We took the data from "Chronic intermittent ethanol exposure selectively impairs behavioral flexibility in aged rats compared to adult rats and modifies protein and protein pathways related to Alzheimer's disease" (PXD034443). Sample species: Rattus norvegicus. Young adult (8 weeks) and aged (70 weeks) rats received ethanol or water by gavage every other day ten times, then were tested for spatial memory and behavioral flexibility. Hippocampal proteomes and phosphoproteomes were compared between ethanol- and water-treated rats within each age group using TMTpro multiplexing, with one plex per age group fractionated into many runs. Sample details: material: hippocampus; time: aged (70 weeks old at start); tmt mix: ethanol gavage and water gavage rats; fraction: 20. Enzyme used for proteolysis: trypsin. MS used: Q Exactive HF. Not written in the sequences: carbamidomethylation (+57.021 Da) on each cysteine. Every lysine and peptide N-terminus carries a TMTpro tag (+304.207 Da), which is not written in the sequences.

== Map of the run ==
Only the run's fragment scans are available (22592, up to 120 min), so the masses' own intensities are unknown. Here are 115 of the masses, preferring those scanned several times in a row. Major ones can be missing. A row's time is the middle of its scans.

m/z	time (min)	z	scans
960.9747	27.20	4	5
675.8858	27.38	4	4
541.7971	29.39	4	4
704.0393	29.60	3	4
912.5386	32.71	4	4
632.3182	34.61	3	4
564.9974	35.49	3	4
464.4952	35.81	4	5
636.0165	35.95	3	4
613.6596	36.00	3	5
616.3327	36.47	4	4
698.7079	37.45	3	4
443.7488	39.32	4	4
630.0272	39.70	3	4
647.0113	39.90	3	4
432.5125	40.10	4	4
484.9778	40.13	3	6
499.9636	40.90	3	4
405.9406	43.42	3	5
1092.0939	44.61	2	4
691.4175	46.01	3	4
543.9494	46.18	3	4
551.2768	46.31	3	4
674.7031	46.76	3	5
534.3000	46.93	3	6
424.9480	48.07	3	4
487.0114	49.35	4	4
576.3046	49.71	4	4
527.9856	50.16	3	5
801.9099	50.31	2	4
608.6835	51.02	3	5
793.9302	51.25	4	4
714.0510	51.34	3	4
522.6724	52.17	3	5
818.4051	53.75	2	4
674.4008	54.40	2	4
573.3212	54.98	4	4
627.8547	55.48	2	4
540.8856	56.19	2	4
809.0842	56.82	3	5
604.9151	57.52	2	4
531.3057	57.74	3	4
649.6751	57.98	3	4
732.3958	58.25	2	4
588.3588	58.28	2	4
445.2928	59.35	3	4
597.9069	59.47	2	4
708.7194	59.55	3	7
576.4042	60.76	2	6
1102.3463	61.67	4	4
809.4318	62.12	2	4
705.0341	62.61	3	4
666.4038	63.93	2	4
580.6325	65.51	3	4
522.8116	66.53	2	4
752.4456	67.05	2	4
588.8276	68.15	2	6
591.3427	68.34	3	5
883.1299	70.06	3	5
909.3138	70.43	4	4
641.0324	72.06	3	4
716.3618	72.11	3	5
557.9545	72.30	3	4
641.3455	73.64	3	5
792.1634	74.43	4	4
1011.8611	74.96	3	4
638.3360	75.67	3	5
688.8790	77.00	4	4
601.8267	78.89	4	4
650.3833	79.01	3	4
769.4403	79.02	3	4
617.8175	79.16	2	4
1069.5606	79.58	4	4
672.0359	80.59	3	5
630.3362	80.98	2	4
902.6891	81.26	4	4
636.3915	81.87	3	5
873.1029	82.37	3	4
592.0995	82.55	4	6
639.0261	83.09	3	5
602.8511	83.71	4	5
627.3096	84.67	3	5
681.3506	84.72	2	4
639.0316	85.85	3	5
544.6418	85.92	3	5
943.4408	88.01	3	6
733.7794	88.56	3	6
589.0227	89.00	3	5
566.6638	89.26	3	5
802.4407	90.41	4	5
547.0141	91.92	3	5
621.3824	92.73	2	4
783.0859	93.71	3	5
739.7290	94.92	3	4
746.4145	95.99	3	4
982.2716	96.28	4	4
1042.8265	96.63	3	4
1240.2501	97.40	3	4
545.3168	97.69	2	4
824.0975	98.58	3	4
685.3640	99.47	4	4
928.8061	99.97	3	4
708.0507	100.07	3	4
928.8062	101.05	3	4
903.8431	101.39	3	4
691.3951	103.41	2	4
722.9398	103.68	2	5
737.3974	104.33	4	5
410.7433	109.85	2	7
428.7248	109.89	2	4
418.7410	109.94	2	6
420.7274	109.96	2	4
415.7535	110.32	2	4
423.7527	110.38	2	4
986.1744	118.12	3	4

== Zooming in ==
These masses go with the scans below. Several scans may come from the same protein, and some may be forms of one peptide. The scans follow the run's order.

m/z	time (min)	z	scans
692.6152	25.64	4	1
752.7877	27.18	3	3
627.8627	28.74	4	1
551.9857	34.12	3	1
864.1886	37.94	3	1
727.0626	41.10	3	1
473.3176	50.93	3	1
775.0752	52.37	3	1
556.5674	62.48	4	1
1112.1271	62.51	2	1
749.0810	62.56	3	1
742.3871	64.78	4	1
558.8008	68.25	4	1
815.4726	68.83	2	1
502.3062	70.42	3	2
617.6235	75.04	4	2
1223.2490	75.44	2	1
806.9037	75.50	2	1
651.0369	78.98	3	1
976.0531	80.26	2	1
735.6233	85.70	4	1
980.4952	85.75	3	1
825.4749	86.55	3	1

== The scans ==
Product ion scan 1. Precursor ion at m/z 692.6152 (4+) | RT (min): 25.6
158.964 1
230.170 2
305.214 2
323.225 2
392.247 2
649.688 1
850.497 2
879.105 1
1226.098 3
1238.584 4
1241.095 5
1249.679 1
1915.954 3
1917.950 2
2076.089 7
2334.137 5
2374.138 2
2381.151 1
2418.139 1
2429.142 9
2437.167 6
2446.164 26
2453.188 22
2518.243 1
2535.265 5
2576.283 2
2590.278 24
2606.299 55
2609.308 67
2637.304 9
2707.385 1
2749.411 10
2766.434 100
Peptide call: SAGGDENKENERPSAGSK plus a sodium ion in place of a proton (+21.982 Da), site not determined - 0.40
Source protein: Signal recognition particle subunit SRP68 (Srp68, A0A8I6G2B2), if the peptide is right
Assigned peaks: 305.214 whole tag; 392.247 b1; 649.688 y12+++; 850.497 y6; 1249.679 y9; 1917.950 b12; 2076.089 y13

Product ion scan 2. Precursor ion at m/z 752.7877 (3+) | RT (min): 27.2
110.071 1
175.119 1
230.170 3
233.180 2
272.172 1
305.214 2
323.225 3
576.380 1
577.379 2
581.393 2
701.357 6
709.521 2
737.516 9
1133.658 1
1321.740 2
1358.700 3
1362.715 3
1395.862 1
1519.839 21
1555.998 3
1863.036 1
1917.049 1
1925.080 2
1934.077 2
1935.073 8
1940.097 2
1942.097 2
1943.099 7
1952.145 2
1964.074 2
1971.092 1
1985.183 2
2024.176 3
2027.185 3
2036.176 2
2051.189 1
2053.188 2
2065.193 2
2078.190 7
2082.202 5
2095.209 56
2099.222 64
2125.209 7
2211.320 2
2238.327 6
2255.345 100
Peptide call: KPTSTKPSSSAPR - 0.99
Source protein: Microtubule-associated protein 4 (Map4, Q5M7W5)
Assigned peaks: 175.119 y1; 272.172 y2; 305.214 whole tag; 701.357 y7; 709.521 a1; 737.516 b1; 1133.658 y8; 1321.740 y10; 1519.839 y12; 1555.998 b6; 1985.183 b11; 2065.193 b12-NH3

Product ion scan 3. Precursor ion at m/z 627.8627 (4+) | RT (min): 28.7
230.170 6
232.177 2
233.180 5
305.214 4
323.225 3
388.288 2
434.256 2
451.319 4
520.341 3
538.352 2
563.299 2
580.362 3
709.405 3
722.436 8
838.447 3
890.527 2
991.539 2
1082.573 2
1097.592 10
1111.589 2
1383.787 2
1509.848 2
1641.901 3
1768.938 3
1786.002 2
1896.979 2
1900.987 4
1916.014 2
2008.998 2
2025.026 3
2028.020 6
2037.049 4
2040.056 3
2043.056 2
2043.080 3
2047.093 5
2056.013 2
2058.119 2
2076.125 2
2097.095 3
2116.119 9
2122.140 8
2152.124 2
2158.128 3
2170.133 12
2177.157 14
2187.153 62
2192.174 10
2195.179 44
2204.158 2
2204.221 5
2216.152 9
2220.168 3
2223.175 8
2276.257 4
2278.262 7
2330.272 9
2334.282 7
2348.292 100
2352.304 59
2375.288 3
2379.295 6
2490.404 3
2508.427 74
Peptide call: EEKENKEEEK - 0.90
Source protein: HECT and RLD domain containing E3 ubiquitin protein ligase family member 1 (Herc1, A0A0G2JTT6)
Assigned peaks: 305.214 whole tag; 434.256 b1; 451.319 y1; 563.299 b2; 580.362 y2; 709.405 y3; 838.447 y4; 2058.119 b9; 2508.427 prec

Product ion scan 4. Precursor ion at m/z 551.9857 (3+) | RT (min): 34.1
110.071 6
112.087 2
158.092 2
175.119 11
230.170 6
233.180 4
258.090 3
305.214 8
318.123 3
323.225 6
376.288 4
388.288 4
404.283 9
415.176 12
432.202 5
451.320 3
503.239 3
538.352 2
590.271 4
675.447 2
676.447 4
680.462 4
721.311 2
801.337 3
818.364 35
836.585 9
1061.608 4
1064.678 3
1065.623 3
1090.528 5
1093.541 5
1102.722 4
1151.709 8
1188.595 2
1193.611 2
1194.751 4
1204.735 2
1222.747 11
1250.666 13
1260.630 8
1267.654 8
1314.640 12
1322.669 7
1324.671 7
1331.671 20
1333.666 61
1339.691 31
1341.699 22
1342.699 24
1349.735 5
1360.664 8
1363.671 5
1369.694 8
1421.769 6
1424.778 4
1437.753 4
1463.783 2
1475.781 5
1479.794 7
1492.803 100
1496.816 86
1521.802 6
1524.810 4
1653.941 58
Peptide call: VKPMSAPCR - 0.99
Source protein: Microtubule-associated protein 4 (Map4, Q5M7W5)
Assigned peaks: 112.087 Imm-R-NH3; 158.092 y1-NH3; 175.119 y1; 305.214 whole tag; 318.123 y2-NH3; 376.288 a1; 404.283 b1; 415.176 y3-NH3; 432.202 y3; 503.239 y4; 590.271 y5; 721.311 y6; 801.337 y7-NH3; 818.364 y7; 836.585 b2; 1064.678 b4; 1151.709 b5; 1194.751 a6; 1204.735 b6-H2O; 1222.747 b6; 1250.666 y8; 1653.941 prec

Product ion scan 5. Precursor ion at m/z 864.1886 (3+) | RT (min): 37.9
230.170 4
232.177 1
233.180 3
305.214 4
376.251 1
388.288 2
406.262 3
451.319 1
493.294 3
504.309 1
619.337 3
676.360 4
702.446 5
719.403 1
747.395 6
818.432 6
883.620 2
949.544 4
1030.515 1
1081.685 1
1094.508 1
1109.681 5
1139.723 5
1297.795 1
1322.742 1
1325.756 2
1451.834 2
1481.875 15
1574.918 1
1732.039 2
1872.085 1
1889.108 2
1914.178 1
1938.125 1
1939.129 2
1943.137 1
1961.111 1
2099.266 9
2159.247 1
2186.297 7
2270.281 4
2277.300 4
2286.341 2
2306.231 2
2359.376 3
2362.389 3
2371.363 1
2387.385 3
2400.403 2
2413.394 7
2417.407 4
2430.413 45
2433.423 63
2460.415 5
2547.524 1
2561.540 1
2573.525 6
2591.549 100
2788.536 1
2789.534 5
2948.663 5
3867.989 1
Peptide call: TSPSKPSSAPALRPGPK - 0.90
Source protein: Microtubule-associated protein 4 (Map4, Q5M7W5)
Assigned peaks: 305.214 whole tag; 406.262 b1; 451.319 y1; 493.294 b2; 702.446 y4; 1081.685 a5; 1109.681 b5; 1139.723 y8; 1297.795 y10; 1451.834 b9; 1481.875 y12; 1872.085 b13-NH3; 1889.108 b13; 1914.178 y13

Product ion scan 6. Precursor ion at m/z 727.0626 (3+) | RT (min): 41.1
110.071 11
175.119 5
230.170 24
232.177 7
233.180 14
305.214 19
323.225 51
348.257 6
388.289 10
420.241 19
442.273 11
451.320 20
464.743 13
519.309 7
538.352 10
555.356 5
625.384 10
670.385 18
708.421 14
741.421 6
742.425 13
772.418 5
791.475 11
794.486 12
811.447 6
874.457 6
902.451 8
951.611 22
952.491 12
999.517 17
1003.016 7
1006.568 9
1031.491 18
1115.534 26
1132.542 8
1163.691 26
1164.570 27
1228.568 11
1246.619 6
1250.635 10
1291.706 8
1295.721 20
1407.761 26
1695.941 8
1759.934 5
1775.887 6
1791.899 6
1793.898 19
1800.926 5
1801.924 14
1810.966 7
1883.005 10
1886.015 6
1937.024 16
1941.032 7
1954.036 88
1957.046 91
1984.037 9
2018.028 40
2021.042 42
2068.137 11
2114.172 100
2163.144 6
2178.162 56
Peptide call: DVKPDEDM[Oxidation]SSK - 0.90
Source protein: Enhancer trap locus 4 (Etl4, A0A8I6GEH8)
Assigned peaks: 305.214 whole tag; 420.241 b1; 451.320 y1; 519.309 b2; 538.352 y2; 625.384 y3; 708.421 y4-CH4SO; 772.418 y4; 951.611 b3; 952.491 y6-CH4SO; 1163.691 b5; 1164.570 y8-CH4SO; 1228.568 y8; 1407.761 b7; 1695.941 y10-CH4SO; 1759.934 y10

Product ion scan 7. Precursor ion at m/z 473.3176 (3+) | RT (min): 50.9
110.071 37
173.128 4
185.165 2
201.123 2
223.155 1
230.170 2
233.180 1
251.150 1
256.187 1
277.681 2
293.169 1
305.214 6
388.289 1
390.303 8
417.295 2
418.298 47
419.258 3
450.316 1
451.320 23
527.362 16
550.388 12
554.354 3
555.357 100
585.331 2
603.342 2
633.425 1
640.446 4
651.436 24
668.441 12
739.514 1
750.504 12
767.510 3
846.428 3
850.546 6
Peptide call: IHIVTVK - 0.99
Source protein: Rieske domain-containing protein (Rfesd, A6I4F6)
Assigned peaks: 110.071 Imm-H; 173.128 int. VT-CO; 201.123 int. VT; 223.155 int. HI-CO; 251.150 int. HI; 305.214 whole tag; 390.303 a1; 418.298 b1; 451.320 y1; 527.362 a2; 550.388 y2; 555.357 b2; 633.425 y3-H2O; 640.446 a3; 651.436 y3; 668.441 b3; 739.514 a4; 750.504 y4; 767.510 b4; 850.546 b5-H2O

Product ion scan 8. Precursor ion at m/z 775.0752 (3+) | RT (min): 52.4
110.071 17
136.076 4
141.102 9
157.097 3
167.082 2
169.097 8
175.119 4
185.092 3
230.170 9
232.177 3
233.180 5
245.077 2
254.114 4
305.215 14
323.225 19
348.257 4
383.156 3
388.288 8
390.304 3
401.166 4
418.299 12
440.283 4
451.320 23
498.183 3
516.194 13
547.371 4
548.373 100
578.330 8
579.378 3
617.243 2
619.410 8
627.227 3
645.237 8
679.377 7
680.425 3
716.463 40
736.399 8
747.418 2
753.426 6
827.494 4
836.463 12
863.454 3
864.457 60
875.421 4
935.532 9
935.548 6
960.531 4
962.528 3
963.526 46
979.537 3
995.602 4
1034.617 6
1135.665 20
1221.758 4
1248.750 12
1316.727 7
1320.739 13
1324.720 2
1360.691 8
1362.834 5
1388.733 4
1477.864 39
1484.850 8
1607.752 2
Peptide call: ICTGQVPSSEDEPAPK - 0.99
Source protein: Death-inducer obliterator 1 (Dido1, A0A8I5ZXE0)
Assigned peaks: 141.102 int. PA-CO; 157.097 int. PS-CO; 167.082 int. PS-H2O; 169.097 int. PA; 185.092 int. PS; 245.077 int. ED; 305.215 whole tag; 390.304 a1; 401.166 int. PSSE; 418.299 b1; 451.320 y1; 516.194 int. PSSED; 548.373 y2; 578.330 b2; 619.410 y3; 645.237 int. PSSEDE; 679.377 b3; 716.463 y4; 736.399 b4; 827.494 y5-H2O; 836.463 a5; 864.457 b5; 935.532 a6; 960.531 y6; 963.526 b6; 1360.691 y10; 1607.752 b12

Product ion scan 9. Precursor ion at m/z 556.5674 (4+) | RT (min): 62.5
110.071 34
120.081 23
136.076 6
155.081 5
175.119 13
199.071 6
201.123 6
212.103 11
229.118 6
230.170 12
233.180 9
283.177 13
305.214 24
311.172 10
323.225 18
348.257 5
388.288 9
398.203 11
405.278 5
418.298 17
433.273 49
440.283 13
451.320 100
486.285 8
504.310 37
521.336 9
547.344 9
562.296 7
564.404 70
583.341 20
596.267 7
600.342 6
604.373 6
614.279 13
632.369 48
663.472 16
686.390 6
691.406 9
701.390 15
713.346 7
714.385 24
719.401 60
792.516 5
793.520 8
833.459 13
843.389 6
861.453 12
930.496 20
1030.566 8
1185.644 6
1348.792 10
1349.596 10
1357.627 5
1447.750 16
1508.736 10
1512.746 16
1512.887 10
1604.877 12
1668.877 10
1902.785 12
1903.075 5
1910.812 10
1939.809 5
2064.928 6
Peptide call: QAQSPGGVSSEVEVLK - 0.99
Source protein: Liprin-alpha-3 (Ppfia3, Q91Z79)
Assigned peaks: 155.081 int. PG; 201.123 int. EV-CO; 212.103 int. PGG; 229.118 int. EV; 305.214 whole tag; 311.172 int. PGGV; 398.203 int. PGGVS; 405.278 a1; 433.273 b1; 451.320 y1; 504.310 b2; 564.404 y2; 604.373 a3; 632.369 b3; 663.472 y3; 691.406 a4; 701.390 b4-H2O; 719.401 b4; 792.516 y4; 930.496 b7

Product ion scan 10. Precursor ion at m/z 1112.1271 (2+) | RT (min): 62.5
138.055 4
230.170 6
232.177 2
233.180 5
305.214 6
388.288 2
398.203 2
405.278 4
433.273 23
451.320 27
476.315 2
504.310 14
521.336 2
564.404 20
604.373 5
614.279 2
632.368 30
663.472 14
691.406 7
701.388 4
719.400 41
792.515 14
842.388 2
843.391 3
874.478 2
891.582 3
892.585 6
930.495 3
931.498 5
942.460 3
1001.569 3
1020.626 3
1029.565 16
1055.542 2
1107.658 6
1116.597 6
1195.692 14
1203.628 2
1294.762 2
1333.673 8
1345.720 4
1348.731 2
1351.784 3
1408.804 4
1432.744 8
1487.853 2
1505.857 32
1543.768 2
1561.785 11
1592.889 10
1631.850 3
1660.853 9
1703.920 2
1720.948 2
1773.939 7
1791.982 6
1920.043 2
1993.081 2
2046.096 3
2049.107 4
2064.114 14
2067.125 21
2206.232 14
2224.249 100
Same neutral mass as scan 9, at another charge and at about the same time. The peaks in common include scan 9's b2, b3, b4, b7, y1, y2, y3 and y4.
Peptide call: QAQSPGGVSSEVEVLK - 0.99
Source protein: Liprin-alpha-3 (Ppfia3, Q91Z79)
Assigned peaks: 305.214 whole tag; 398.203 int. PGGVS; 405.278 a1; 433.273 b1; 451.320 y1; 476.315 a2; 504.310 b2; 564.404 y2; 604.373 a3; 632.368 b3; 663.472 y3; 691.406 a4; 701.388 b4-H2O; 719.400 b4; 792.515 y4; 891.582 y5; 930.495 b7; 1001.569 a8; 1020.626 y6; 1029.565 b8; 1107.658 y7; 1116.597 b9; 1203.628 b10; 1543.768 b13-NH3

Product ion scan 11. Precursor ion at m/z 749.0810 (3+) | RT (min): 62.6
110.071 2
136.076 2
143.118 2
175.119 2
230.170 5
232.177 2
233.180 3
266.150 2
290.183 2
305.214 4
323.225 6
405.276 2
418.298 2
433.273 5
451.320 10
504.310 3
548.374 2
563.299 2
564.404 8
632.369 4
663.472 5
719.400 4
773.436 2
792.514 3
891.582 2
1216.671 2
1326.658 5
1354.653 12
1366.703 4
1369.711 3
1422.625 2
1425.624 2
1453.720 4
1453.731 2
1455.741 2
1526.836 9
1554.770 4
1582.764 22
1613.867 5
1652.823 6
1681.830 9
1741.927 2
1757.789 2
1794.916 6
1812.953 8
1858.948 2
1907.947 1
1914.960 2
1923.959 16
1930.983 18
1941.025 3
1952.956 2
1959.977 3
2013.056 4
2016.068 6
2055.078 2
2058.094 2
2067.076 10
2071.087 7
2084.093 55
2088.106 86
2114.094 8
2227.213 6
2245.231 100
Relative to scan 9, this peptide measures about 21.98 Da heavier. Recurring here: that scan's b1, b2, b3, b4, y1, y2, y3 and y4.
Peptide call: QAQSPGGVSSEVEVLK, carrying a sodium ion in place of a proton (+21.982 Da) at an undetermined site - 0.90
Source protein: Liprin-alpha-3 (Ppfia3, Q91Z79)
Assigned peaks: 305.214 whole tag; 405.276 a1; 433.273 b1; 451.320 y1; 504.310 b2; 564.404 y2; 632.369 b3; 663.472 y3; 719.400 b4; 792.514 y4; 891.582 y5; 1216.671 y8; 1326.658 a11; 1354.653 b11; 1453.720 b12; 1526.836 y12; 1554.770 a13; 1582.764 b13; 1613.867 y13; 1681.830 b14; 1741.927 y14; 1794.916 b15; 1812.953 y15; 2245.231 prec

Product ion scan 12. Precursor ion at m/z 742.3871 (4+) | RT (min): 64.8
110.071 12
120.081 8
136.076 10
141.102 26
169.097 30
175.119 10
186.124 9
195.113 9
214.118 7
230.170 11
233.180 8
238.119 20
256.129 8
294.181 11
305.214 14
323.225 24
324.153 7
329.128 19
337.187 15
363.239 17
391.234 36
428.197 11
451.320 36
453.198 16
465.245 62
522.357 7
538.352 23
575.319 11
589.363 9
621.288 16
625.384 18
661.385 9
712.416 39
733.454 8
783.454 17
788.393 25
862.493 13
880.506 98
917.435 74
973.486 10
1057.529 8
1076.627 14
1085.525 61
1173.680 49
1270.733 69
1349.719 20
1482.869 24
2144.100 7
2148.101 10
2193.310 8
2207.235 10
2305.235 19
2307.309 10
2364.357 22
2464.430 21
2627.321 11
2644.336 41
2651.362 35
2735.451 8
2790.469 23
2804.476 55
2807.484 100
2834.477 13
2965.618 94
Peptide call: CPPEEPAPACVPSPPPVPASSSK - 0.99
Source protein: Enhancer trap locus 4 (Etl4, A0A8I6GEH8)
Assigned peaks: 238.119 int. PAS-H2O; 256.129 int. PAS; 294.181 int. PPV; 305.214 whole tag; 324.153 int. PPE; 329.128 int. PAC; 337.187 int. PAPA; 391.234 int. PPPV; 428.197 int. PACV; 451.320 y1; 453.198 int. PPEE; 465.245 b1; 538.352 y2; 575.319 int. PSPPPV; 621.288 int. PPEEPA; 625.384 y3; 712.416 y4; 783.454 y5; 788.393 b4; 862.493 y6-H2O; 880.506 y6; 917.435 b5; 1057.529 a7; 1076.627 y8; 1085.525 b7; 1173.680 y9; 1270.733 y10

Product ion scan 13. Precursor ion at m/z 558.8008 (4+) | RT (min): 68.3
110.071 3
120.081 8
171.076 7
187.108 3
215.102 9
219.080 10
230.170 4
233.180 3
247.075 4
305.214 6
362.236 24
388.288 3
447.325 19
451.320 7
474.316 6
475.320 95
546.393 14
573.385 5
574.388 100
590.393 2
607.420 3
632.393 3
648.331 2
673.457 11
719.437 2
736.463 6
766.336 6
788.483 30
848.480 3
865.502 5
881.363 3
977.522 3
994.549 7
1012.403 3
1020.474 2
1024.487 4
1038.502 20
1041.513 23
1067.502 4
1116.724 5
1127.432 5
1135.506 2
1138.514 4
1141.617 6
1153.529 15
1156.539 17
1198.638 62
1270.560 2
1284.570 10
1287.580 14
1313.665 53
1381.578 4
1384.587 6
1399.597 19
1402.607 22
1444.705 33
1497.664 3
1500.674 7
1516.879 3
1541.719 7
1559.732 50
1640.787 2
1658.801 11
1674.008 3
Peptide call: GLVVDMDGFEEERK - 0.99
Source protein: Alanine--tRNA ligase, cytoplasmic (Aars1, P50475)
Assigned peaks: 120.081 Imm-F; 187.108 int. VD-CO; 215.102 int. VD; 219.080 int. DM-CO; 247.075 int. DM; 305.214 whole tag; 362.236 b1; 447.325 a2; 451.320 y1; 475.320 b2; 546.393 a3; 574.388 b3; 590.393 y2-NH3; 607.420 y2; 648.331 y8-H2O++; 673.457 b4; 719.437 y3-NH3; 736.463 y3; 788.483 b5; 848.480 y4-NH3; 865.502 y4; 977.522 y5-NH3; 994.549 y5; 1141.617 y6; 1198.638 y7; 1313.665 y8; 1444.705 y9; 1541.719 y10-H2O; 1559.732 y10; 1640.787 y11-H2O; 1658.801 y11

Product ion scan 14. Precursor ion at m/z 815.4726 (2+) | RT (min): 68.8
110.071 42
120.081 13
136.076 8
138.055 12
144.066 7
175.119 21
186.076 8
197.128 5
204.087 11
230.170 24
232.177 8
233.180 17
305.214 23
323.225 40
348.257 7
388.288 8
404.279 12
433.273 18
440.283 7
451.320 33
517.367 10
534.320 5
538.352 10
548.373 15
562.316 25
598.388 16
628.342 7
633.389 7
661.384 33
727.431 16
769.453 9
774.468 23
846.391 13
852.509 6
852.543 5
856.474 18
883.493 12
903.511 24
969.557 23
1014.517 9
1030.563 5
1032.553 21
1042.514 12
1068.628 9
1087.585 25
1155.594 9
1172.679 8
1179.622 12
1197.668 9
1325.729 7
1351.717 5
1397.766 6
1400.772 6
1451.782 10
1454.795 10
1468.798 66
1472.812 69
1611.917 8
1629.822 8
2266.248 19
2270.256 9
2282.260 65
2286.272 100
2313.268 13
Peptide call: QEVLEEFK - 0.99
Source protein: Phospholipid-transporting ATPase ABCA3 (Abca3, A0A0G2K1Q8)
Assigned peaks: 120.081 Imm-F; 305.214 whole tag; 433.273 b1; 451.320 y1; 534.320 a2; 562.316 b2; 598.388 y2; 633.389 a3; 661.384 b3; 727.431 y3; 774.468 b4; 856.474 y4; 903.511 b5; 969.557 y5; 1032.553 b6; 1068.628 y6; 1179.622 b7; 1197.668 y7

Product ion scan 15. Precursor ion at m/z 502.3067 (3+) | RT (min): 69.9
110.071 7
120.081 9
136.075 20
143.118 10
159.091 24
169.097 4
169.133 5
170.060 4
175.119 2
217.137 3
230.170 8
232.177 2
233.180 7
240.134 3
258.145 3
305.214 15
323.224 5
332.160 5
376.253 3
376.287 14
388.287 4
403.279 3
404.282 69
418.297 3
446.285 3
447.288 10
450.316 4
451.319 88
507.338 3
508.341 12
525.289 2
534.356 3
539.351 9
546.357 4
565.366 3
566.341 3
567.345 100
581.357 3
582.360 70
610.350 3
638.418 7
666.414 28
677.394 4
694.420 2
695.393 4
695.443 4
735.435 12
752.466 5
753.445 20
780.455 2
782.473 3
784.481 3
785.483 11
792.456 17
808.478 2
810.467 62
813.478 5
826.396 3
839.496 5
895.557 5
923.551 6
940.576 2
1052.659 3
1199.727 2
Peptide call: VYVSGLMK - 0.99
Source protein: Adipocyte plasma membrane-associated protein (Apmap, Q7TP48)
Assigned peaks: 136.075 Imm-Y; 240.134 int. SGL-H2O; 258.145 int. SGL; 305.214 whole tag; 376.287 a1; 404.282 b1; 451.319 y1; 539.351 a2; 567.345 b2; 582.360 y2; 638.418 a3; 666.414 b3; 695.443 y3; 735.435 b4-H2O; 752.466 y4; 753.445 b4; 782.473 a5; 792.456 b5-H2O; 810.467 b5; 839.496 y5; 895.557 a6; 923.551 b6

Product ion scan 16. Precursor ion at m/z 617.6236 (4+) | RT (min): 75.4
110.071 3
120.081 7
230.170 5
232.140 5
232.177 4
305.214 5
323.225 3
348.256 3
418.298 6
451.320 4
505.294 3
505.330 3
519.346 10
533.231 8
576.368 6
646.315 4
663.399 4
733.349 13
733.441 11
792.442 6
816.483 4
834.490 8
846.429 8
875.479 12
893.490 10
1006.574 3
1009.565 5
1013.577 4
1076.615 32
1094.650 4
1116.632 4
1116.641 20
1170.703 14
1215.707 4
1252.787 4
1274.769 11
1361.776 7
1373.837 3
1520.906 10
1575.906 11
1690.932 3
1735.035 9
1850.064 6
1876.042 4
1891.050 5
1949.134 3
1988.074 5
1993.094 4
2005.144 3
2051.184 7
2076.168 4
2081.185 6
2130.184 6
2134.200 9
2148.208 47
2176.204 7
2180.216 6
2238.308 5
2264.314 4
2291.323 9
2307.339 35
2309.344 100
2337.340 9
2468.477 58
Peptide call: no peptide assigned

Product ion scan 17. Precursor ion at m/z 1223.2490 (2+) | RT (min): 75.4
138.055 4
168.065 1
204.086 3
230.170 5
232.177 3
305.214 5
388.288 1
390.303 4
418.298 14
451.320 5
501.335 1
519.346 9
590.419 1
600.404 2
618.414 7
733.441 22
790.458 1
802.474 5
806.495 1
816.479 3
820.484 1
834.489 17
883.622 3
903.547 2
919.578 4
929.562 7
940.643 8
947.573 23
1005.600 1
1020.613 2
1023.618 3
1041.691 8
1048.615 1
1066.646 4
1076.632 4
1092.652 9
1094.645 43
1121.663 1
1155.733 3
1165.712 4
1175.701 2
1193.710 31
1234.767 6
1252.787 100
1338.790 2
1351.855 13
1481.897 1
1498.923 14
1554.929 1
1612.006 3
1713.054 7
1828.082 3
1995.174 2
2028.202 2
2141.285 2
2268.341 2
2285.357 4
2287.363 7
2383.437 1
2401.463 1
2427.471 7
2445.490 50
Peptide call: LTVDTIFVPNTGKK - 0.99
Source protein: Non-selective voltage-gated ion channel VDAC3 (Vdac3, Q9R1Z0)
Assigned peaks: 305.214 whole tag; 390.303 a1; 418.298 b1; 451.320 y1; 501.335 b2-H2O; 519.346 b2; 590.419 a3; 600.404 b3-H2O; 618.414 b3; 733.441 b4; 802.474 int. PNTGK; 806.495 a5; 816.479 b5-H2O; 834.489 b5; 883.622 y2; 919.578 a6; 929.562 b6-H2O; 940.643 y3; 947.573 b6; 1005.600 y13-H2O++; 1041.691 y4; 1066.646 a7; 1076.632 b7-H2O; 1094.645 b7; 1155.733 y5; 1165.712 a8; 1175.701 b8-H2O; 1193.710 b8; 1234.767 y6-H2O; 1252.787 y6; 1351.855 y7; 1481.897 y8-NH3; 1498.923 y8; 1612.006 y9; 1713.054 y10; 1828.082 y11; 1995.174 b13; 2028.202 y13; 2445.490 prec

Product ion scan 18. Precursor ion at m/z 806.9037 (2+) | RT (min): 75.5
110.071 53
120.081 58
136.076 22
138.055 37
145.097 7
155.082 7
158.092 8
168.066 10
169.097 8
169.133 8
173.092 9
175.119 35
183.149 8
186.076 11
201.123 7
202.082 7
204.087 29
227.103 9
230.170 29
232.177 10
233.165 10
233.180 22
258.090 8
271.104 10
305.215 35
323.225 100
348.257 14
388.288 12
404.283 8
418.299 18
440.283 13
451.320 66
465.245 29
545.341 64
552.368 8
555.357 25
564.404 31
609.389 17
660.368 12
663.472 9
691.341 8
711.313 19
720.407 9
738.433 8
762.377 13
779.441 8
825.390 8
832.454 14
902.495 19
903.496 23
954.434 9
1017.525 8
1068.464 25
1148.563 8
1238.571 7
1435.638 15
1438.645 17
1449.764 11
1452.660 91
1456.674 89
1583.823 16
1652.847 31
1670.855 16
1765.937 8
Peptide call: CMDLEDLGLSR - 0.99
Source protein: Sodium leak channel NALCN (Nalcn, Q6Q760)
Assigned peaks: 158.092 y1-NH3; 175.119 y1; 305.215 whole tag; 465.245 b1; 545.341 y5; 660.368 y6; 711.313 b3; 902.495 y8; 1017.525 y9; 1068.464 b6; 1148.563 y10; 1238.571 b8

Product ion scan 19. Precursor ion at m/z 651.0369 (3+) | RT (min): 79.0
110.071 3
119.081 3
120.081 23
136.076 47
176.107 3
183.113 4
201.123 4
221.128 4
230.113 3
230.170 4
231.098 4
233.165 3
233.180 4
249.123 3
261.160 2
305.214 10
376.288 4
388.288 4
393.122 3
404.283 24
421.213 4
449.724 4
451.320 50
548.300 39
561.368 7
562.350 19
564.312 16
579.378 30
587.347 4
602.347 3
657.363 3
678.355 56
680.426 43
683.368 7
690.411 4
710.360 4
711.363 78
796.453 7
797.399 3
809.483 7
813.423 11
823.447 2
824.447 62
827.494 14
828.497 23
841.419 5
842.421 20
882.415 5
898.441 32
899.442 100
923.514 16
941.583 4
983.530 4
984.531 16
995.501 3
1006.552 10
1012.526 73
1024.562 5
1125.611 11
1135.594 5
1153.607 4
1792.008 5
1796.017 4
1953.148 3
Peptide call: VCNYGLIFTQK - 0.99
Source protein: Non-selective voltage-gated ion channel VDAC3 (Vdac3, Q9R1Z0)
Assigned peaks: 120.081 Imm-F; 136.076 Imm-Y; 305.214 whole tag; 376.288 a1; 404.283 b1; 451.320 y1; 561.368 y2-H2O; 562.350 y2-NH3; 564.312 b2; 579.378 y2; 678.355 b3; 680.426 y3; 809.483 y4-H2O; 813.423 a4; 827.494 y4; 841.419 b4; 898.441 b5

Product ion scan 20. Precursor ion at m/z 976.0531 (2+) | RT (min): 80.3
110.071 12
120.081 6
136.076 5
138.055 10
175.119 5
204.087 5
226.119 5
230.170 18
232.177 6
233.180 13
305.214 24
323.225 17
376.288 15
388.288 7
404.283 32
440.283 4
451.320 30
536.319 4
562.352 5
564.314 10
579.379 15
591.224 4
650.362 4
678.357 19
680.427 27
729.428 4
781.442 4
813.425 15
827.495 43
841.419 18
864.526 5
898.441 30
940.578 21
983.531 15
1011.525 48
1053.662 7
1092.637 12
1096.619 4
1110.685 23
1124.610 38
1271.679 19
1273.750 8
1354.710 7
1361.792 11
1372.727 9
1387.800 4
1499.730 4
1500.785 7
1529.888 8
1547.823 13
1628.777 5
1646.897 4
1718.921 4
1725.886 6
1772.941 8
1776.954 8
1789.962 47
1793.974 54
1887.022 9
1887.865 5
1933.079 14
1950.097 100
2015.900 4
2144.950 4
The same neutral mass as scan 19, in a different charge state. Shared peaks include scan 19's b2, b3, b4, b5, y1, y2, y3 and y4.
Peptide call: VCNYGLIFTQK - 0.99
Source protein: Non-selective voltage-gated ion channel VDAC3 (Vdac3, Q9R1Z0)
Assigned peaks: 120.081 Imm-F; 136.076 Imm-Y; 305.214 whole tag; 376.288 a1; 404.283 b1; 451.320 y1; 536.319 a2; 562.352 y2-NH3; 564.314 b2; 579.379 y2; 650.362 a3; 678.357 b3; 680.427 y3; 813.425 a4; 827.495 y4; 841.419 b4; 898.441 b5; 940.578 y5; 983.531 a6; 1011.525 b6; 1053.662 y6; 1096.619 a7; 1110.685 y7; 1124.610 b7; 1271.679 b8; 1273.750 y8; 1354.710 b9-H2O; 1372.727 b9; 1387.800 y9; 1500.785 b10; 1547.823 y10

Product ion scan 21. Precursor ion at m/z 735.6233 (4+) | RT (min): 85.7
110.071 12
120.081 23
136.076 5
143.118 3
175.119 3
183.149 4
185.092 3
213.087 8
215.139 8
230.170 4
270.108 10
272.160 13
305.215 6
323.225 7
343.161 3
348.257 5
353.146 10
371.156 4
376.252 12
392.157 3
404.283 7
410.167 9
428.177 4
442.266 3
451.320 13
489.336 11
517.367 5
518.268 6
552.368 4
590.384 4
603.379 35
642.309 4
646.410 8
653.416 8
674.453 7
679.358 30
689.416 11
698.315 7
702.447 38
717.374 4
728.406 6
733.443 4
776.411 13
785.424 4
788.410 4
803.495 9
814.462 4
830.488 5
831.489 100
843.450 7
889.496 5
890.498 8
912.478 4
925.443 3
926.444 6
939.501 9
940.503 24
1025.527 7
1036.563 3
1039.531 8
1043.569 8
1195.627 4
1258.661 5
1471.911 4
Peptide call: TGTDPIFIDADFNSTTPGGPIGGQTR - 0.90
Source protein: Surfeit locus protein 1 (Surf4, A0A8L2UMZ7)
Assigned peaks: 120.081 Imm-F; 175.119 y1; 305.215 whole tag; 518.268 y5; 679.358 b4; 728.406 y7; 776.411 b5; 785.424 y8; 889.496 b6; 939.501 y10; 1036.563 b7

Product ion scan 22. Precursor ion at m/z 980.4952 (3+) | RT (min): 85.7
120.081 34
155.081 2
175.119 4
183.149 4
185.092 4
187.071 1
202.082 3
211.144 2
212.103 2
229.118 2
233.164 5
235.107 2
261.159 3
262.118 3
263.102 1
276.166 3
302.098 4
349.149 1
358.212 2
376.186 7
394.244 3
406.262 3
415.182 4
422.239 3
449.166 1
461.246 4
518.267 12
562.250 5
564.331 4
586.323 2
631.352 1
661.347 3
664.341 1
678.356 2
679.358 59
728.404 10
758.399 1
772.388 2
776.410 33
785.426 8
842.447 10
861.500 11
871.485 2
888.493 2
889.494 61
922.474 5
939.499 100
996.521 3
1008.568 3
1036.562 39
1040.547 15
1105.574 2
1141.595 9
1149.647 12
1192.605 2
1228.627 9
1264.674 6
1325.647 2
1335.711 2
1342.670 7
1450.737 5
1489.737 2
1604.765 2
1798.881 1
Same neutral mass as scan 21, in a different charge state and at about the same time. Recurring here: that scan's b5, b6, b7, y1, y5, y7, y8 and y10.
Peptide call: TGTDPIFIDADFNSTTPGGPIGGQTR - 0.99
Source protein: Surfeit locus protein 1 (Surf4, A0A8L2UMZ7)
Assigned peaks: 120.081 Imm-F; 155.081 int. PG; 175.119 y1; 183.149 int. PI-CO; 187.071 int. DA; 202.082 int. NS; 211.144 int. PI; 212.103 int. PGG; 229.118 int. ID; 233.164 int. IF-CO; 235.107 int. DF-CO; 261.159 int. IF; 262.118 int. FN; 263.102 int. DF; 276.166 y2; 302.098 int. DAD; 349.149 int. FNS; 358.212 int. PIF; 376.186 int. FID; 406.262 b1; 415.182 int. IDAD; 422.239 int. PGGPI; 449.166 int. DADF; 461.246 y4; 518.267 y5; 564.331 b3; 586.323 int. PIFID; 631.352 y6; 661.347 b4-H2O; 679.358 b4; 728.404 y7; 758.399 b5-H2O; 776.410 b5; 785.426 y8; 842.447 y9; 861.500 a6; 871.485 b6-H2O; 889.494 b6; 922.474 y10-NH3; 939.499 y10; 1008.568 a7; 1036.562 b7; 1040.547 y11; 1141.595 y12; 1149.647 b8; 1228.627 y13; 1264.674 b9; 1325.647 y14-NH3; 1335.711 b10; 1342.670 y14; 1450.737 b11; 1489.737 y15; 1604.765 y16; 1798.881 b14

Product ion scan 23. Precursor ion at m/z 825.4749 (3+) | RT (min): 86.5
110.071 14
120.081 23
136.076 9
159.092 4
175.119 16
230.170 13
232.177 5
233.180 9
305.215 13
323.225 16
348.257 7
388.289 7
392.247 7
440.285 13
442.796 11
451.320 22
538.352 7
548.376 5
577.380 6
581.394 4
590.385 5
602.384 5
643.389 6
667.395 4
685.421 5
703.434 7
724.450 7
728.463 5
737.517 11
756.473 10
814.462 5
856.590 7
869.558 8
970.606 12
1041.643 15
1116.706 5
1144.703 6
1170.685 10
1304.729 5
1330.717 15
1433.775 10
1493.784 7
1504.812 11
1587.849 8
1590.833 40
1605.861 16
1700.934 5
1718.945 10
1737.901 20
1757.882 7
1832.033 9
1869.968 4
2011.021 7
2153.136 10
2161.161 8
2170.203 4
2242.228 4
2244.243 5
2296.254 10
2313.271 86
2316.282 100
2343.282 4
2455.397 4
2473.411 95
Peptide call: KFPYCEATLLQQLVR - 0.99
Source protein: Ankyrin repeat and MYND domain-containing protein 2 (Ankmy2, A0A0G2K8N6)
Assigned peaks: 120.081 Imm-F; 136.076 Imm-Y; 175.119 y1; 305.215 whole tag; 442.796 b2++; 643.389 y5; 737.517 b1; 756.473 y6; 856.590 a2; 869.558 y7; 970.606 y8; 1041.643 y9; 1116.706 a4; 1144.703 b4; 1170.685 y10; 1304.729 b5; 1330.717 y11; 1433.775 b6; 1493.784 y12; 1504.812 b7; 1587.849 b8-H2O; 1590.833 y13; 1605.861 b8; 1700.934 b9-H2O; 1718.945 b9; 1737.901 y14; 1832.033 b10

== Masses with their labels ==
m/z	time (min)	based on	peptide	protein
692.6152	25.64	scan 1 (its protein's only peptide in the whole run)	SAGGDENKENERPSAGSK and a sodium ion in place of a proton (+21.982 Da), position not fixed by the fragments (only a guess)	Srp68, if the peptide is right (rests on one peptide)
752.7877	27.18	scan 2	KPTSTKPSSSAPR	Map4
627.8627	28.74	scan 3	EEKENKEEEK	Herc1
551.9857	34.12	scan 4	VKPMSAPCR	Map4
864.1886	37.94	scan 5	TSPSKPSSAPALRPGPK	Map4
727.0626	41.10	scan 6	DVKPDEDM[Oxidation]SSK	Etl4
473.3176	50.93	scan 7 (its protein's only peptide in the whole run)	IHIVTVK	Rfesd (rests on one peptide)
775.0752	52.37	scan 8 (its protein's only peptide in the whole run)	ICTGQVPSSEDEPAPK	Dido1 (rests on one peptide)
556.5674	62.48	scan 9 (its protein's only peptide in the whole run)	QAQSPGGVSSEVEVLK	Ppfia3 (rests on one peptide)
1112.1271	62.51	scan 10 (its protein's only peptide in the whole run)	QAQSPGGVSSEVEVLK	Ppfia3 (rests on one peptide)
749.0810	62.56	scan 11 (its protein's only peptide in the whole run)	QAQSPGGVSSEVEVLK with a sodium ion in place of a proton (+21.982 Da) (unlocalised)	Ppfia3 (rests on one peptide)
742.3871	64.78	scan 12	CPPEEPAPACVPSPPPVPASSSK	Etl4
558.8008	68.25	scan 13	GLVVDMDGFEEERK	Aars1
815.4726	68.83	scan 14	QEVLEEFK	Abca3
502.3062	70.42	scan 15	VYVSGLMK	Apmap
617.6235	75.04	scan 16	unassigned	-
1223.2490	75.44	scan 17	LTVDTIFVPNTGKK	Vdac3
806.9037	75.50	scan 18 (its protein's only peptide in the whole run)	CMDLEDLGLSR	Nalcn (rests on one peptide)
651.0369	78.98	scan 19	VCNYGLIFTQK	Vdac3
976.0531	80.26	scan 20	VCNYGLIFTQK	Vdac3
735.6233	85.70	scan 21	TGTDPIFIDADFNSTTPGGPIGGQTR	Surf4
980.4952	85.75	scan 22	TGTDPIFIDADFNSTTPGGPIGGQTR	Surf4
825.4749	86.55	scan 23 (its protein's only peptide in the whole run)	KFPYCEATLLQQLVR	Ankmy2 (rests on one peptide)

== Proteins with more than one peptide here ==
- Scans 2, 4 and 5: 3 peptides of Microtubule-associated protein 4 (Map4, Q5M7W5). These scans cover residues 760-776, 863-871 and 881-893 of its 1057 residues.
- Scans 6 and 12: 2 peptides of Enhancer trap locus 4 (Etl4, A0A8I6GEH8). These scans cover residues 424-434 and 1153-1175 of its 1992 residues.
- Scans 17, 19 and 20: 2 peptides of Non-selective voltage-gated ion channel VDAC3 (Vdac3, Q9R1Z0). These scans cover residues 64-74 and 97-110 of its 283 residues.